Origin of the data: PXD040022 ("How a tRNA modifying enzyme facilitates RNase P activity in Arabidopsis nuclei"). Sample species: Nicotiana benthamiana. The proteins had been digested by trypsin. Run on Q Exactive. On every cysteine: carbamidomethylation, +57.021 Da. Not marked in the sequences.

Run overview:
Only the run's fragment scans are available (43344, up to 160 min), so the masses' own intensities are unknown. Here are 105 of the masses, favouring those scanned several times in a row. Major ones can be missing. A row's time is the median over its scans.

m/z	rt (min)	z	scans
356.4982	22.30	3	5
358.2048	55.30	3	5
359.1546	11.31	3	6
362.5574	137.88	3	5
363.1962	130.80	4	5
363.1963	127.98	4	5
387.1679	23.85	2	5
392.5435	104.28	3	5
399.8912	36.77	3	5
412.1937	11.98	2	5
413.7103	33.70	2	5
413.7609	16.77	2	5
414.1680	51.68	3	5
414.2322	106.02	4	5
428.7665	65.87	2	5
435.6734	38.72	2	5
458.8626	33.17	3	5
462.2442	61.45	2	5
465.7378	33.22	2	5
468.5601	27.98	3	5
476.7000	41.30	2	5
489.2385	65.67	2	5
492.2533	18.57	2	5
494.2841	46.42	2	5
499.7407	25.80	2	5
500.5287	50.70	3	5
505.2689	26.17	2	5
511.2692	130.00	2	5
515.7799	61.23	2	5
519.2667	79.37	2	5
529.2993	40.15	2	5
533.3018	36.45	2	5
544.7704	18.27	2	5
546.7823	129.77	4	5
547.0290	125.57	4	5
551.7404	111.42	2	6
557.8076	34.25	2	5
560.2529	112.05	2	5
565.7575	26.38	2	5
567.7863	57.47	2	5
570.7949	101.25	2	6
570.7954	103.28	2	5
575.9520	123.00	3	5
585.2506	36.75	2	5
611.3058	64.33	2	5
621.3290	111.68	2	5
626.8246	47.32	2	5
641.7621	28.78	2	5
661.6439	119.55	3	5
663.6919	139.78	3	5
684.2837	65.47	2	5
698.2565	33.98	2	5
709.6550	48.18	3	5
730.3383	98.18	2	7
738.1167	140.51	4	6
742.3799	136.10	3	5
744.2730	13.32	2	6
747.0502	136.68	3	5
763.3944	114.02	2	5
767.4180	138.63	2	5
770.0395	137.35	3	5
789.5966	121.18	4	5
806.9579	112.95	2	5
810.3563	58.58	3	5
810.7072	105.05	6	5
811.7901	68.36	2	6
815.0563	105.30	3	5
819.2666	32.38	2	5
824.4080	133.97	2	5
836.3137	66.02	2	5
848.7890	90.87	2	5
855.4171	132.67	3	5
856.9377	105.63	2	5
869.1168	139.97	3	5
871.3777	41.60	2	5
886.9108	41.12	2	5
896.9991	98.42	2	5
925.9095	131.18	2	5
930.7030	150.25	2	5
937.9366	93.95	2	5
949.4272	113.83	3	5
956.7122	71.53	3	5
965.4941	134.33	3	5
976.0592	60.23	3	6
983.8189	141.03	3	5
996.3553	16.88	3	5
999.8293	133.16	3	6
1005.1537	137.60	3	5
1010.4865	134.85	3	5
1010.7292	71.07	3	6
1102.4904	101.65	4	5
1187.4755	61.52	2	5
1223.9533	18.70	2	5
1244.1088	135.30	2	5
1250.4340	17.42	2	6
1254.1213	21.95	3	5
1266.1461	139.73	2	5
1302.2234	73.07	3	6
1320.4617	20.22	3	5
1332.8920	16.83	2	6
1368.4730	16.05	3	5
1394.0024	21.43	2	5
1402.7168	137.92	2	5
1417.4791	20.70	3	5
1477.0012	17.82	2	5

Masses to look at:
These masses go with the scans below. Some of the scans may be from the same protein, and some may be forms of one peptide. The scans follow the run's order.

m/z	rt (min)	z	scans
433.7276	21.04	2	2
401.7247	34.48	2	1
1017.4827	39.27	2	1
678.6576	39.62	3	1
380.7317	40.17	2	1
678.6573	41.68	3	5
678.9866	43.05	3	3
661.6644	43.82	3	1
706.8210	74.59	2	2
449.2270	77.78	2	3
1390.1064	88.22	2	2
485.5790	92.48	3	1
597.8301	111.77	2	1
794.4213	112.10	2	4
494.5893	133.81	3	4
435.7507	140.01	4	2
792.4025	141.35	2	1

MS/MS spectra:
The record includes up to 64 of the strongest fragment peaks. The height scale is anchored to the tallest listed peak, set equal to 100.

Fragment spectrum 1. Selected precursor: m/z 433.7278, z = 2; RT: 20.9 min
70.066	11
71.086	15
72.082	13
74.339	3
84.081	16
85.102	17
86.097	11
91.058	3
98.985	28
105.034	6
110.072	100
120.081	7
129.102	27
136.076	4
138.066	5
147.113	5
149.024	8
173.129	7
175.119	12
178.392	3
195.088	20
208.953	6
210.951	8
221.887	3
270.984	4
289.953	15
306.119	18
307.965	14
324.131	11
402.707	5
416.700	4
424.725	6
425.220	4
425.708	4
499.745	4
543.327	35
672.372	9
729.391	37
Best hit: HGEPIGTR, 98%
Peak labels: y1 at 175.12, y5 at 543.33, y6 at 672.37, y7 at 729.39, b2 at 195.09, b3 at 324.13, b3-H2O at 306.12, precursor-H2O++ at 424.73, immonium P at 70.07, immonium L/I at 86.10, immonium H at 110.07

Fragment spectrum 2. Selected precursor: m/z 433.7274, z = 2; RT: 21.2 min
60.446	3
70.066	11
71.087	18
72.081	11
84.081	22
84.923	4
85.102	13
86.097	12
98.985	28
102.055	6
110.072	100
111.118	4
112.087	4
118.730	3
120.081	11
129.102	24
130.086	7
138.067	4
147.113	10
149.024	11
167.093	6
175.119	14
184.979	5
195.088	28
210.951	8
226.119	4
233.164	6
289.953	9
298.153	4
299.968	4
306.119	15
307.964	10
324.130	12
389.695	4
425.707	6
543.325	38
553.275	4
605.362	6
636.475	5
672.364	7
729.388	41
The same precursor as scan 1 and at about the same time. Recurring here: that scan's b2, b3, y1, y5, y6 and y7.
Best hit: HGEPIGTR, 98%
Peak labels: y1 at 175.12, y5 at 543.33, y6 at 672.36, y7 at 729.39, b2 at 195.09, b3 at 324.13, b3-H2O at 306.12, a2 at 167.09, immonium P at 70.07, immonium L/I at 86.10, immonium E at 102.06, immonium H at 110.07, immonium R-NH3 at 112.09

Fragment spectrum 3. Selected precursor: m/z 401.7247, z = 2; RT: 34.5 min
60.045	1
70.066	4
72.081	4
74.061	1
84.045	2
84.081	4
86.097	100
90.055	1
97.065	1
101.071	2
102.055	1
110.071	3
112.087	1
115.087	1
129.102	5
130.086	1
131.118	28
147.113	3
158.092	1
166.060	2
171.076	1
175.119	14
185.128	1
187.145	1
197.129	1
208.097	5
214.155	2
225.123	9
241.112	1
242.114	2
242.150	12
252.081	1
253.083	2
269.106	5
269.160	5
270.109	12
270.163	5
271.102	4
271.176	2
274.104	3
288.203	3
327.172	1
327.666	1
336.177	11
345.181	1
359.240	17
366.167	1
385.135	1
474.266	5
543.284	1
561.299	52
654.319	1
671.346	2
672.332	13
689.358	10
Best hit: LQSDALR, 99%
Peak labels: y1 at 175.12, y2 at 288.20, y3 at 359.24, y4 at 474.27, y5 at 561.30, y6 at 689.36, y6++ at 345.18, b2 at 242.15, y1-NH3 at 158.09, y2-NH3 at 271.18, y5-H2O at 543.28, y6-H2O at 671.35, y6-NH3 at 672.33, y6-H2O++ at 336.18, b2-NH3 at 225.12, a2 at 214.16, int AL at 185.13, int SDA at 274.10, immonium S at 60.05, immonium Q-NH3 at 84.05, immonium L/I at 86.10, immonium Q at 101.07, immonium R-NH3 at 112.09

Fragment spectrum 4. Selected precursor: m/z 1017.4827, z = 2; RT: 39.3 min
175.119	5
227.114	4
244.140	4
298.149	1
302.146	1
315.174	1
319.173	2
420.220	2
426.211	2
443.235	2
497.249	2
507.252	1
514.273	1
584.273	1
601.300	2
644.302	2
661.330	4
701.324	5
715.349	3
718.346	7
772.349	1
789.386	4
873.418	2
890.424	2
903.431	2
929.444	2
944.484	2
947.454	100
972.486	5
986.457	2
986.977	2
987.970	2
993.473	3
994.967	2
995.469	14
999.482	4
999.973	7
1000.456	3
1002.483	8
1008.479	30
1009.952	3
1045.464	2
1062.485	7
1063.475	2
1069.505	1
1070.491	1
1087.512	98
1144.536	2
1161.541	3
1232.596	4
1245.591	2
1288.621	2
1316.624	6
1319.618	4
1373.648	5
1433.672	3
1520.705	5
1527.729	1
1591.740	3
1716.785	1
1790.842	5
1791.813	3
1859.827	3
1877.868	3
Best hit: RVDTNEKDWTQWNWR, 85%; or RVDTENKDWTQWNWR, 5%
These differ by one swap of neighbours.
Peak labels, taking the likeliest candidate: y1 at 175.12, y4 at 661.33, y5 at 789.39, y6 at 890.42, y9 at 1319.62, y14 at 1877.87, b6 at 715.35, b9 at 1144.54, b10 at 1245.59, b11 at 1373.65, b14 at 1859.83, y4-NH3 at 644.30, y5-NH3 at 772.35, precursor-H2O++ at 1008.48

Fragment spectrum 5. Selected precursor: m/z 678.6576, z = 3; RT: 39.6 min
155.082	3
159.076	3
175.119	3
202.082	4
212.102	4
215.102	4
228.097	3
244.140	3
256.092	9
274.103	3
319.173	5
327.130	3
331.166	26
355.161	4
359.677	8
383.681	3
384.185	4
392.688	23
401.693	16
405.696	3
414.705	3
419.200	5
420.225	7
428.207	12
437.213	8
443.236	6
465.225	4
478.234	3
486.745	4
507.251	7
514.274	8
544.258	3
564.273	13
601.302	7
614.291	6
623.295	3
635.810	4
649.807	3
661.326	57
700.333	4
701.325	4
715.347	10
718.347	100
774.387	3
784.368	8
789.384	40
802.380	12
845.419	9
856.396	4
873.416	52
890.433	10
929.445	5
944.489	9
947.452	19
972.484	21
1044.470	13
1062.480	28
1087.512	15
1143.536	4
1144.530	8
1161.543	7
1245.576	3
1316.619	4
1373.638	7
Same neutral mass as scan 4, at another charge and at about the same time. The peaks in common include that scan's b6, b9, b10, b11, y1, y4, y5 and y6.
Best hit: RVDTNEKDWTQWNWR, 90%
Peak labels: y1 at 175.12, y4 at 661.33, y4++ at 331.17, y5 at 789.38, y6 at 890.43, b6 at 715.35, b9 at 1144.53, b10 at 1245.58, b10++ at 623.30, b11 at 1373.64, y6-NH3 at 873.42, b10-H2O++ at 614.29

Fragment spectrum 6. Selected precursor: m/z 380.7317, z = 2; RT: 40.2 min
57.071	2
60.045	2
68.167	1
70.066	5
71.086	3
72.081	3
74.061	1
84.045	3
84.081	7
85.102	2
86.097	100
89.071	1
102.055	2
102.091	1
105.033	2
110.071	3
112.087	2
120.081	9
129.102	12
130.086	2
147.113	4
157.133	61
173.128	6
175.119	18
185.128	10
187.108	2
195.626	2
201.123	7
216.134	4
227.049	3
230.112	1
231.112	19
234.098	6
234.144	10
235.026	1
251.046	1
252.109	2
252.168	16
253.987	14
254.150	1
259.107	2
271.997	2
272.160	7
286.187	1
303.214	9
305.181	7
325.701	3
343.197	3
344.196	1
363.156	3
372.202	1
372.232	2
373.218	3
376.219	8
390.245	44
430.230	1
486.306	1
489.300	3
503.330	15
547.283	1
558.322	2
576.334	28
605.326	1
Best hit: AISLAASK, 98%
Peak labels: y1 at 147.11, y2 at 234.14, y3 at 305.18, y4 at 376.22, y5 at 489.30, y6 at 576.33, b2 at 185.13, b3 at 272.16, y1-H2O at 129.10, y1-NH3 at 130.09, y2-H2O at 216.13, y6-H2O at 558.32, b3-H2O at 254.15, a2 at 157.13, int IS-CO at 173.13, int IS at 201.12, int AAS at 230.11, int SLAA at 343.20, immonium S at 60.05, immonium K-NH3 at 84.08, immonium L/I at 86.10

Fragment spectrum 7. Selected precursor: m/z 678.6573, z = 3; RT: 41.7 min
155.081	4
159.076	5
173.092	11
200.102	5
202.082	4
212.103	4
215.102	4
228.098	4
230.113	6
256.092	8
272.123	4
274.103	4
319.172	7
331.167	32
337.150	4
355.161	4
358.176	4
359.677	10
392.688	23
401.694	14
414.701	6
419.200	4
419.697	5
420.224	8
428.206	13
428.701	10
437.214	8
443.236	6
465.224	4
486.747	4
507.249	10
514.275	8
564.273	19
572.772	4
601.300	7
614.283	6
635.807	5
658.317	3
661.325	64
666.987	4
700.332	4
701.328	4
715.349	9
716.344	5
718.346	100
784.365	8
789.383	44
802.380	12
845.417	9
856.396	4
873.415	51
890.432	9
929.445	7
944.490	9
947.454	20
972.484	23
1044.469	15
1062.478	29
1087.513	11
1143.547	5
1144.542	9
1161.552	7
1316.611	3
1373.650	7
The same neutral mass as scan 4, at another charge, but 2 min later. The peaks in common include scan 4's b6, b9, b11, y4, y5 and y6.
Best hit: RVDTNEKDWTQWNWR, 85%; or another sequence or form, 15%
Peak labels: y4 at 661.33, y4++ at 331.17, y5 at 789.38, y6 at 890.43, b6 at 715.35, b6++ at 358.18, b9 at 1144.54, b9++ at 572.77, b11 at 1373.65, y6-NH3 at 873.42

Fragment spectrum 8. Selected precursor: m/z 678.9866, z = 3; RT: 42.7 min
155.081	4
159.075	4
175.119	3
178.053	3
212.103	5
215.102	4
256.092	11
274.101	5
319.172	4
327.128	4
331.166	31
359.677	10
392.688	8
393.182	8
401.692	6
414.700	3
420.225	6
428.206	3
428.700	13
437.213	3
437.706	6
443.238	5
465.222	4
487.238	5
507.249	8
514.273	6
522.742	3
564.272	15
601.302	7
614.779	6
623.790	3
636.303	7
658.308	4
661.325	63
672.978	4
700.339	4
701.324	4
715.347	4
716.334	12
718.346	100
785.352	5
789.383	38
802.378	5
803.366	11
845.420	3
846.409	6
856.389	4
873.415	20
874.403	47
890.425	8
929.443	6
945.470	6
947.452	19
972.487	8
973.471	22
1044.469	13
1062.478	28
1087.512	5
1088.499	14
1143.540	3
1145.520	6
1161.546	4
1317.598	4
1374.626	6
Best hit: none found

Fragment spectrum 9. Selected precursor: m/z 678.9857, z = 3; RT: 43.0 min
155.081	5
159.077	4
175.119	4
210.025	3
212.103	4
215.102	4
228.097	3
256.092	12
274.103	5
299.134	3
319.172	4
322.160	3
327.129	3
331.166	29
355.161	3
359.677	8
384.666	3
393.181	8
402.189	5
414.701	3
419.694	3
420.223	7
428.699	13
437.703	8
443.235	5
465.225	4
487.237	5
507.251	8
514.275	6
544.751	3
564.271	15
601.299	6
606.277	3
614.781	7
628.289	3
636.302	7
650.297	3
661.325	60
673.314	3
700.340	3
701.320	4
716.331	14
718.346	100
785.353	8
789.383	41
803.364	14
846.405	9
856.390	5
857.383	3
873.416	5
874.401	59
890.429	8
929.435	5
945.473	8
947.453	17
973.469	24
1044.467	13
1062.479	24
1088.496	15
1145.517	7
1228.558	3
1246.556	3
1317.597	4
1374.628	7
Best hit: RVDTN(deam)EKDWTQWNWR, 40%; or another sequence or form, 60%
Peak labels: y1 at 175.12, y4 at 661.33, y4++ at 331.17, y5 at 789.38, y6 at 890.43, b6 at 716.33, b9 at 1145.52, b10 at 1246.56, b11 at 1374.63, y6-NH3 at 873.42, b10-H2O at 1228.56, b10-H2O++ at 614.78, precursor-NH3+++ at 673.31

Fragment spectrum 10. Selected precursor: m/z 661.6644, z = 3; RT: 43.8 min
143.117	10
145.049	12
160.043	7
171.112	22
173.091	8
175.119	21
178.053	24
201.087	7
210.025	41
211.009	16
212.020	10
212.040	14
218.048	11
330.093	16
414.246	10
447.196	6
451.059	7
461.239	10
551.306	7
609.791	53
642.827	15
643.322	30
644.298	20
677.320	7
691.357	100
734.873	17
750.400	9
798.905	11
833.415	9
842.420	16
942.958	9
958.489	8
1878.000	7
Best hit: VAESGASPPASAAHAQHPAAR, 99%
Peak labels: y1 at 175.12, y4 at 414.25, y5 at 551.31, y7 at 750.40, y9 at 958.49, y13++ at 642.83, y14++ at 691.36, y15++ at 734.87, y17++ at 798.91, y18++ at 842.42, b2 at 171.11, y18-H2O++ at 833.42, a2 at 143.12, int AE-CO at 173.09, int AE at 201.09

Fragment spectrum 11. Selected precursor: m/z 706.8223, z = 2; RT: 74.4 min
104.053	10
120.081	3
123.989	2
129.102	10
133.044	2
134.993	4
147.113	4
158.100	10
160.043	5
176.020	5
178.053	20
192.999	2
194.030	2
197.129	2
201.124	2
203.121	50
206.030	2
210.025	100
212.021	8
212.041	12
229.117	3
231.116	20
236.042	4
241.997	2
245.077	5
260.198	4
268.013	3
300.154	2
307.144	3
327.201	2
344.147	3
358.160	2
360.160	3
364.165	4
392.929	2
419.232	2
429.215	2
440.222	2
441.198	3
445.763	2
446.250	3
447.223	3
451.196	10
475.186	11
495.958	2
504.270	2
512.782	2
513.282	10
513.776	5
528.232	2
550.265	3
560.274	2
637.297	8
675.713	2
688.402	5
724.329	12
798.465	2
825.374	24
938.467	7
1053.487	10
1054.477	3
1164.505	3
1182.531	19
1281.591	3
Best hit: MVEDITSSVSGCK, 99%
Peak labels: y1 at 147.11, y2 at 307.14, y3 at 364.17, y4 at 451.20, y5 at 550.27, y6 at 637.30, y7 at 724.33, y8 at 825.37, y9 at 938.47, y10 at 1053.49, y11 at 1182.53, y12 at 1281.59, b2 at 231.12, b3 at 360.16, b4 at 475.19, y1-H2O at 129.10, a2 at 203.12, int VE-CO at 201.12, int VE at 229.12, int ED at 245.08, int VED at 344.15, int EDI at 358.16, immonium M at 104.05, immonium C(cam) at 133.04

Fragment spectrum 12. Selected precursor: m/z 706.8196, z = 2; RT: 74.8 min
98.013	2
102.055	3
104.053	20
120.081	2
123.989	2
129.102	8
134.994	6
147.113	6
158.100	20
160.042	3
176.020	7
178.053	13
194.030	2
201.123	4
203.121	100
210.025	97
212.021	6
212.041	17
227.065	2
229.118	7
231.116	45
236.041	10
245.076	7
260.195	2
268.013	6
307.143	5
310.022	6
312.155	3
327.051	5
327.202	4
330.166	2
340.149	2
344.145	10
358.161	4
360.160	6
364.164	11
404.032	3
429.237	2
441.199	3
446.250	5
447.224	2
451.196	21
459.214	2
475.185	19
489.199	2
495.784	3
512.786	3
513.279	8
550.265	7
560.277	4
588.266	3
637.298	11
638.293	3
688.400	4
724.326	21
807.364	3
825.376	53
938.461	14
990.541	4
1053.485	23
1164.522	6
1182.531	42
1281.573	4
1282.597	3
The same precursor as scan 11 and at about the same time. Shared peaks include scan 11's y4, y5, y6, y7, y8, y9, y10 and y11.
Best hit: MVEDITSSVSGCK, 90%
Peak labels: y1 at 147.11, y2 at 307.14, y3 at 364.16, y4 at 451.20, y5 at 550.27, y6 at 637.30, y7 at 724.33, y8 at 825.38, y9 at 938.46, y10 at 1053.49, y11 at 1182.53, b2 at 231.12, b3 at 360.16, b4 at 475.19, b5 at 588.27, y1-H2O at 129.10, y8-H2O at 807.36, y11-H2O at 1164.52, a2 at 203.12, a5 at 560.28, int VE-CO at 201.12, int ED-H2O at 227.07, int VE at 229.12, int ED at 245.08, int DIT-H2O at 312.16, int DIT at 330.17, int EDI-H2O at 340.15, int VED at 344.15, int EDI at 358.16, immonium E at 102.06, immonium M at 104.05

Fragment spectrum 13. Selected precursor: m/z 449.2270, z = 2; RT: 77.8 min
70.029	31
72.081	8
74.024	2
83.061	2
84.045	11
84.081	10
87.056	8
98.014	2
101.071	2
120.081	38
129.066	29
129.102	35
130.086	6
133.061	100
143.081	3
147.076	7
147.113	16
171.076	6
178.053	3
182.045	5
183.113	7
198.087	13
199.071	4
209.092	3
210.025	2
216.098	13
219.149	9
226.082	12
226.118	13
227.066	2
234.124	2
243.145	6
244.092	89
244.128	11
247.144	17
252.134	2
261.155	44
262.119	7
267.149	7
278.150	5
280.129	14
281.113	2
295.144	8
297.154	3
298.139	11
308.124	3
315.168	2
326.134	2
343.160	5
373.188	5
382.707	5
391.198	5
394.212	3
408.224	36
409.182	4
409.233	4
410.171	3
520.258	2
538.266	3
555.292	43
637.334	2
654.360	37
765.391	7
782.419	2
Best hit: DLNFFNK, 98%
Peak labels: y1 at 147.11, y2 at 261.16, y3 at 408.22, y4 at 555.29, y4++ at 278.15, y6 at 782.42, b3 at 343.16, y1-H2O at 129.10, y1-NH3 at 130.09, y2-H2O at 243.15, y2-NH3 at 244.13, y3-NH3 at 391.20, y4-NH3 at 538.27, y6-NH3 at 765.39, b3-NH3 at 326.13, a3 at 315.17, immonium K-NH3 at 84.08, immonium N at 87.06, immonium F at 120.08

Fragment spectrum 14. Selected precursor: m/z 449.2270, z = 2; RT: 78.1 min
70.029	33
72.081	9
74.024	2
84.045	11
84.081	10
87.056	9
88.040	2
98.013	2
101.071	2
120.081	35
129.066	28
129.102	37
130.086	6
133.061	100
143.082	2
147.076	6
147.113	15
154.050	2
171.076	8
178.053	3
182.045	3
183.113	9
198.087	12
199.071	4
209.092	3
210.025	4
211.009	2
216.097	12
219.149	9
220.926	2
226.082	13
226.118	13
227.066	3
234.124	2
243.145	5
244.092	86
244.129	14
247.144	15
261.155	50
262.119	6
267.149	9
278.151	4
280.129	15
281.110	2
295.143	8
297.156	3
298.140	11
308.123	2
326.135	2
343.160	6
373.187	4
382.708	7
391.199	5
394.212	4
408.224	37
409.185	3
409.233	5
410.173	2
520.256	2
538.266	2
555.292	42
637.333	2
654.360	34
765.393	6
The same precursor as scan 13 and at about the same time. The peaks in common include that scan's b3, y1, y2, y3, y4 and y4++.
Best hit: DLNFFNK, 95%
Peak labels: y1 at 147.11, y2 at 261.16, y3 at 408.22, y4 at 555.29, y4++ at 278.15, b3 at 343.16, y1-H2O at 129.10, y1-NH3 at 130.09, y2-H2O at 243.15, y2-NH3 at 244.13, y3-NH3 at 391.20, y4-NH3 at 538.27, y6-NH3 at 765.39, b3-NH3 at 326.14, a1 at 88.04, int NFF at 409.19, immonium K-NH3 at 84.08, immonium N at 87.06, immonium F at 120.08

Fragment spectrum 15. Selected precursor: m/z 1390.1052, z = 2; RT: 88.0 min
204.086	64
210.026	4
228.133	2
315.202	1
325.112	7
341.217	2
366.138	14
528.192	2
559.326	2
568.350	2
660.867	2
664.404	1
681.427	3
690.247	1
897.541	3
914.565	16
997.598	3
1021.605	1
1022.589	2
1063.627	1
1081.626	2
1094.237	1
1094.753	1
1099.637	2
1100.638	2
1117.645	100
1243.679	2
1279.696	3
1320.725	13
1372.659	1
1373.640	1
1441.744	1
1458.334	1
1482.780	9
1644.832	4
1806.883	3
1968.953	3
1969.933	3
Best hit: INILN(HexNAc2Hex9)LSK, 90%
Peak labels: b2 at 228.13, b3 at 341.22, b5 at 568.35, b6 at 681.43, b6-NH3 at 664.40, oxonium HexNAc at 204.09, oxonium HexHexNAc at 366.14, oxonium Hex2HexNAc at 528.19, Y1++ at 559.33, Y2++ at 660.87, Y0 at 914.57, Y1 at 1117.65, Y2 at 1320.73, Y3 at 1482.78, Y4 at 1644.83, Y5 at 1806.88

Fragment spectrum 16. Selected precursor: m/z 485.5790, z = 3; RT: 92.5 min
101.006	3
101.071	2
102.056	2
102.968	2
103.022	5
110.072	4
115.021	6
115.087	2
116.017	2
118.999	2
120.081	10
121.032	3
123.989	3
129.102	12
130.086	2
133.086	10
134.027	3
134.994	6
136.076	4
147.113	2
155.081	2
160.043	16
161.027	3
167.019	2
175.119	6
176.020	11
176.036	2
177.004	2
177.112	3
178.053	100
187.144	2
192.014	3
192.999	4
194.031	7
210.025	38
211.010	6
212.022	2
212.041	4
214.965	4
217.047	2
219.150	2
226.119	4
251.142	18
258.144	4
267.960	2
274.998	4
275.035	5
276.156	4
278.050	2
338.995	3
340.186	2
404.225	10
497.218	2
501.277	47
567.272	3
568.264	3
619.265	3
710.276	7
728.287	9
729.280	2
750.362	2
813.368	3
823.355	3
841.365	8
Best hit: EMVHACLLPGATR, 99%
Peak labels: y1 at 175.12, y4 at 404.23, y5 at 501.28, y5++ at 251.14, b4 at 497.22, b6 at 728.29, b7 at 841.37, b6-H2O at 710.28, b7-H2O at 823.36, a1 at 102.06, int PGA at 226.12, immonium H at 110.07

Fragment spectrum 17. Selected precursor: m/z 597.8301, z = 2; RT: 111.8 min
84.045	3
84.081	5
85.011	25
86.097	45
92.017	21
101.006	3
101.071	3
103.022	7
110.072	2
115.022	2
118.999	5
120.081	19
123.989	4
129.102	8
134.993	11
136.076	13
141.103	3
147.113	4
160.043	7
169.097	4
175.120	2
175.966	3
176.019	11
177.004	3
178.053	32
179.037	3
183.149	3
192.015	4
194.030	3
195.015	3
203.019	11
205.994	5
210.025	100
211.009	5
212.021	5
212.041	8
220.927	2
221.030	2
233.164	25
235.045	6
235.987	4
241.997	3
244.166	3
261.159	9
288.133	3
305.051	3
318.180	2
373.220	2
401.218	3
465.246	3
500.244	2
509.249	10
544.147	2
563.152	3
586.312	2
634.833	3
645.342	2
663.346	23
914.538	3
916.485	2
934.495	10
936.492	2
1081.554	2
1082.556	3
Best hit: IFGTLPTNFGK, 99%
Peak labels: y1 at 147.11, y4 at 465.25, y6 at 663.35, y9 at 934.50, y10 at 1081.55, b2 at 261.16, b3 at 318.18, y1-H2O at 129.10, y6-H2O at 645.34, y9-H2O at 916.49, b4-H2O at 401.22, a2 at 233.16, immonium K-NH3 at 84.08, immonium L/I at 86.10, immonium F at 120.08, y10 isotope at 1082.56

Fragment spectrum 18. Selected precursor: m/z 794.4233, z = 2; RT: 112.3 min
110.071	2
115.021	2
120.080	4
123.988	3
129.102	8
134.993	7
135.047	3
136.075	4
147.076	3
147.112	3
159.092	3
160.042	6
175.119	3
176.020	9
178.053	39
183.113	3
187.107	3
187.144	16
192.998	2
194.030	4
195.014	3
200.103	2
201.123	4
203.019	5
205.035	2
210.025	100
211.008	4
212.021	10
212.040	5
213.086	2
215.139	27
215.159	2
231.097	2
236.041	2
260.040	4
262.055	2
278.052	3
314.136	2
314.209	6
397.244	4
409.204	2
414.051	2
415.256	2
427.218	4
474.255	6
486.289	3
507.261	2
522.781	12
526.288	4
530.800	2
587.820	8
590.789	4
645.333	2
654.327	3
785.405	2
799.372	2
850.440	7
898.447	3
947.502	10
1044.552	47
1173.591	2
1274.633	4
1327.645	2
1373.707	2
Best hit: TLVTEPPPVFTCVK, 99%
Peak labels: y1 at 147.11, y4 at 507.26, y5 at 654.33, y7 at 850.44, y8 at 947.50, y8++ at 474.26, y9 at 1044.55, y9++ at 522.78, y10 at 1173.59, y11 at 1274.63, y12 at 1373.71, b2 at 215.14, b3 at 314.21, b4 at 415.26, y1-H2O at 129.10, b4-H2O at 397.24, b5-H2O at 526.29, a2 at 187.14, int VTEP at 427.22, immonium F at 120.08

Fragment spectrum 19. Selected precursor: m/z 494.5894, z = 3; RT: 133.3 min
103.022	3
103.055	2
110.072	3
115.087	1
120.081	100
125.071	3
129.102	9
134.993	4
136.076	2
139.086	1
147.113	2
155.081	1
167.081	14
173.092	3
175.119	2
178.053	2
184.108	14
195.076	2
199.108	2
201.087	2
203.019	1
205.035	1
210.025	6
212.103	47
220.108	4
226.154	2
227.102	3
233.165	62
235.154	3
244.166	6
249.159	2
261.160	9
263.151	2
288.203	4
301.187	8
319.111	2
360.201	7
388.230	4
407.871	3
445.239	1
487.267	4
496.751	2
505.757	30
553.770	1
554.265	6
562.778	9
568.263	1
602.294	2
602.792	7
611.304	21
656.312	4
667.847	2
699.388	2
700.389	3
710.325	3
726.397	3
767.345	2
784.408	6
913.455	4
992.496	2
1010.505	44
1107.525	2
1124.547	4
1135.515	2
Best hit: unknown

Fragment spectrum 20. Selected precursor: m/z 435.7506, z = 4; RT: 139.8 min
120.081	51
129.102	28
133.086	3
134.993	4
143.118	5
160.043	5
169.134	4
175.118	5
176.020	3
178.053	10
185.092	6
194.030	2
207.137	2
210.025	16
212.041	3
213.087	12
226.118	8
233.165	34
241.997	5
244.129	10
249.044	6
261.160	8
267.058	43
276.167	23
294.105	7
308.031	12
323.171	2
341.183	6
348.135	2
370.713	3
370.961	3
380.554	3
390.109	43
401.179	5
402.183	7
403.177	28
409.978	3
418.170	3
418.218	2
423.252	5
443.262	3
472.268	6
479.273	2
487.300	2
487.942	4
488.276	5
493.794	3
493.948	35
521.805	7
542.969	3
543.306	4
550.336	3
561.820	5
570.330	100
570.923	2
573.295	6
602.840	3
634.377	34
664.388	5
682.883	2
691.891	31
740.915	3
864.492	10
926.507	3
Best hit: IFPDKPVTLRPAETR, 99%
Peak labels: y1 at 175.12, y2 at 276.17, y5 at 573.30, y8++ at 472.27, y9++ at 521.81, y10++ at 570.33, y10+++ at 380.55, y11++ at 634.38, y11+++ at 423.25, y12++ at 691.89, y13+++ at 493.95, y13++++ at 370.71, y14+++ at 542.97, b2 at 261.16, y8-NH3 at 926.51, y10-NH3++ at 561.82, y12-H2O++ at 682.88, b6-NH3++ at 341.18, a2 at 233.17, int PD-CO at 185.09, int PD at 213.09, int DK at 244.13, immonium F at 120.08, y13++++ isotope at 370.96, y14+++ isotope at 543.31

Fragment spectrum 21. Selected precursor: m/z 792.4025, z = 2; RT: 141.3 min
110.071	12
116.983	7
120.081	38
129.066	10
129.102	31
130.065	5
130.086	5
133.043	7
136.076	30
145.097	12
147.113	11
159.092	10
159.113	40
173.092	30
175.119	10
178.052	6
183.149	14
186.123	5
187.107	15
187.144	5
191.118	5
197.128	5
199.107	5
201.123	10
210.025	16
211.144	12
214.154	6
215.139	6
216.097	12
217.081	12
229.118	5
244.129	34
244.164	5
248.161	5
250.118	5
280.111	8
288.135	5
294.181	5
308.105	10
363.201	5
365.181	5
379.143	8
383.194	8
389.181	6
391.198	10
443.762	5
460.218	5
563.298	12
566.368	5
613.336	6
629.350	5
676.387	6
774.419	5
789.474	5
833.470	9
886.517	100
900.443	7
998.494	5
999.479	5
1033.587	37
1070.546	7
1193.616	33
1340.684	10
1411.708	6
Best hit: TAAFCFPIISGIMR, 90%
Peak labels: y1 at 175.12, y5 at 563.30, y6 at 676.39, y8 at 886.52, y8++ at 443.76, y9 at 1033.59, y10 at 1193.62, y11 at 1340.68, y12 at 1411.71, b2 at 173.09, b3 at 244.13, b4 at 391.20, a2 at 145.10, a4 at 363.20, int PI-CO at 183.15, int IS at 201.12, int PI at 211.14, int FC-CO at 280.11, int FC at 308.11, int AFC at 379.14, immonium F at 120.08, immonium C(cam) at 133.04

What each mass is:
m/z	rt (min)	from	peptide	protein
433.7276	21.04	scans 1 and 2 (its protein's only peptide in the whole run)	HGEPIGTR	50S ribosomal protein HLP, mitochondrial isoform X1 (A0A1U7YXT8) (rests on one peptide)
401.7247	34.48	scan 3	LQSDALR	Ribosomal protein (A0A1U7YSZ6)
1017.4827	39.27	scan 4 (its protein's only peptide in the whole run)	RVDTNEKDWTQWNWR	Pectate lyase (A0A1U7VJR2) (rests on one peptide)
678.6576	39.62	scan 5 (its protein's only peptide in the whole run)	RVDTNEKDWTQWNWR	Pectate lyase (A0A1U7VJR2) (rests on one peptide)
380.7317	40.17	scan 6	AISLAASK	rpl16
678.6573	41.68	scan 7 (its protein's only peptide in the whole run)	RVDTNEKDWTQWNWR	Pectate lyase (A0A1U7VJR2) (rests on one peptide)
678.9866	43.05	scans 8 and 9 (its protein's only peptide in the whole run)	RVDTN(deam)EKDWTQWNWR (only a guess)	Pectate lyase (A0A1U7VJR2), if the peptide is right (rests on one peptide)
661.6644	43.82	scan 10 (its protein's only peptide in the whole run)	VAESGASPPASAAHAQHPAAR	Beta-adaptin-like protein (A0A1U7V6T5) (rests on one peptide)
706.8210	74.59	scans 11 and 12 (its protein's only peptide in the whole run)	MVEDITSSVSGCK	RNA methyltransferase (A0A1U7V038) (rests on one peptide)
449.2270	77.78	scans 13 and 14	DLNFFNK	Uncharacterized protein LOC104219443 (A0A1U7VU12)
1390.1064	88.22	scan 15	INILN(HexNAc2Hex9)LSK	LRR1
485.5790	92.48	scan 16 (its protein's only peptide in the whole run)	EMVHACLLPGATR	rps14 (rests on one peptide)
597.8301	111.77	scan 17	IFGTLPTNFGK	LRR1
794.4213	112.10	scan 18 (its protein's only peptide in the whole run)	TLVTEPPPVFTCVK	Homoserine kinase (A0A1U7VLX3) (rests on one peptide)
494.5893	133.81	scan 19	unassigned	-
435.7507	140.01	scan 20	IFPDKPVTLRPAETR	rpl16
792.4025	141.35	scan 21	TAAFCFPIISGIMR	RNA helicase (A0A1U7W4Y3)

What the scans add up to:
- Scans 6 and 20: 2 peptides of Large ribosomal subunit protein uL16c (rpl16, Q3C1L8, Nicotiana sylvestris). These scans cover residues 68-82 and 117-124 of its 134 residues.
- Scans 15 and 17: 2 peptides of DNA-damage-repair/toleration protein DRT100-like precursor (LRR1, D2CFI9, Nicotiana tabacum). These scans cover residues 189-199 and 274-281 of its 365 residues.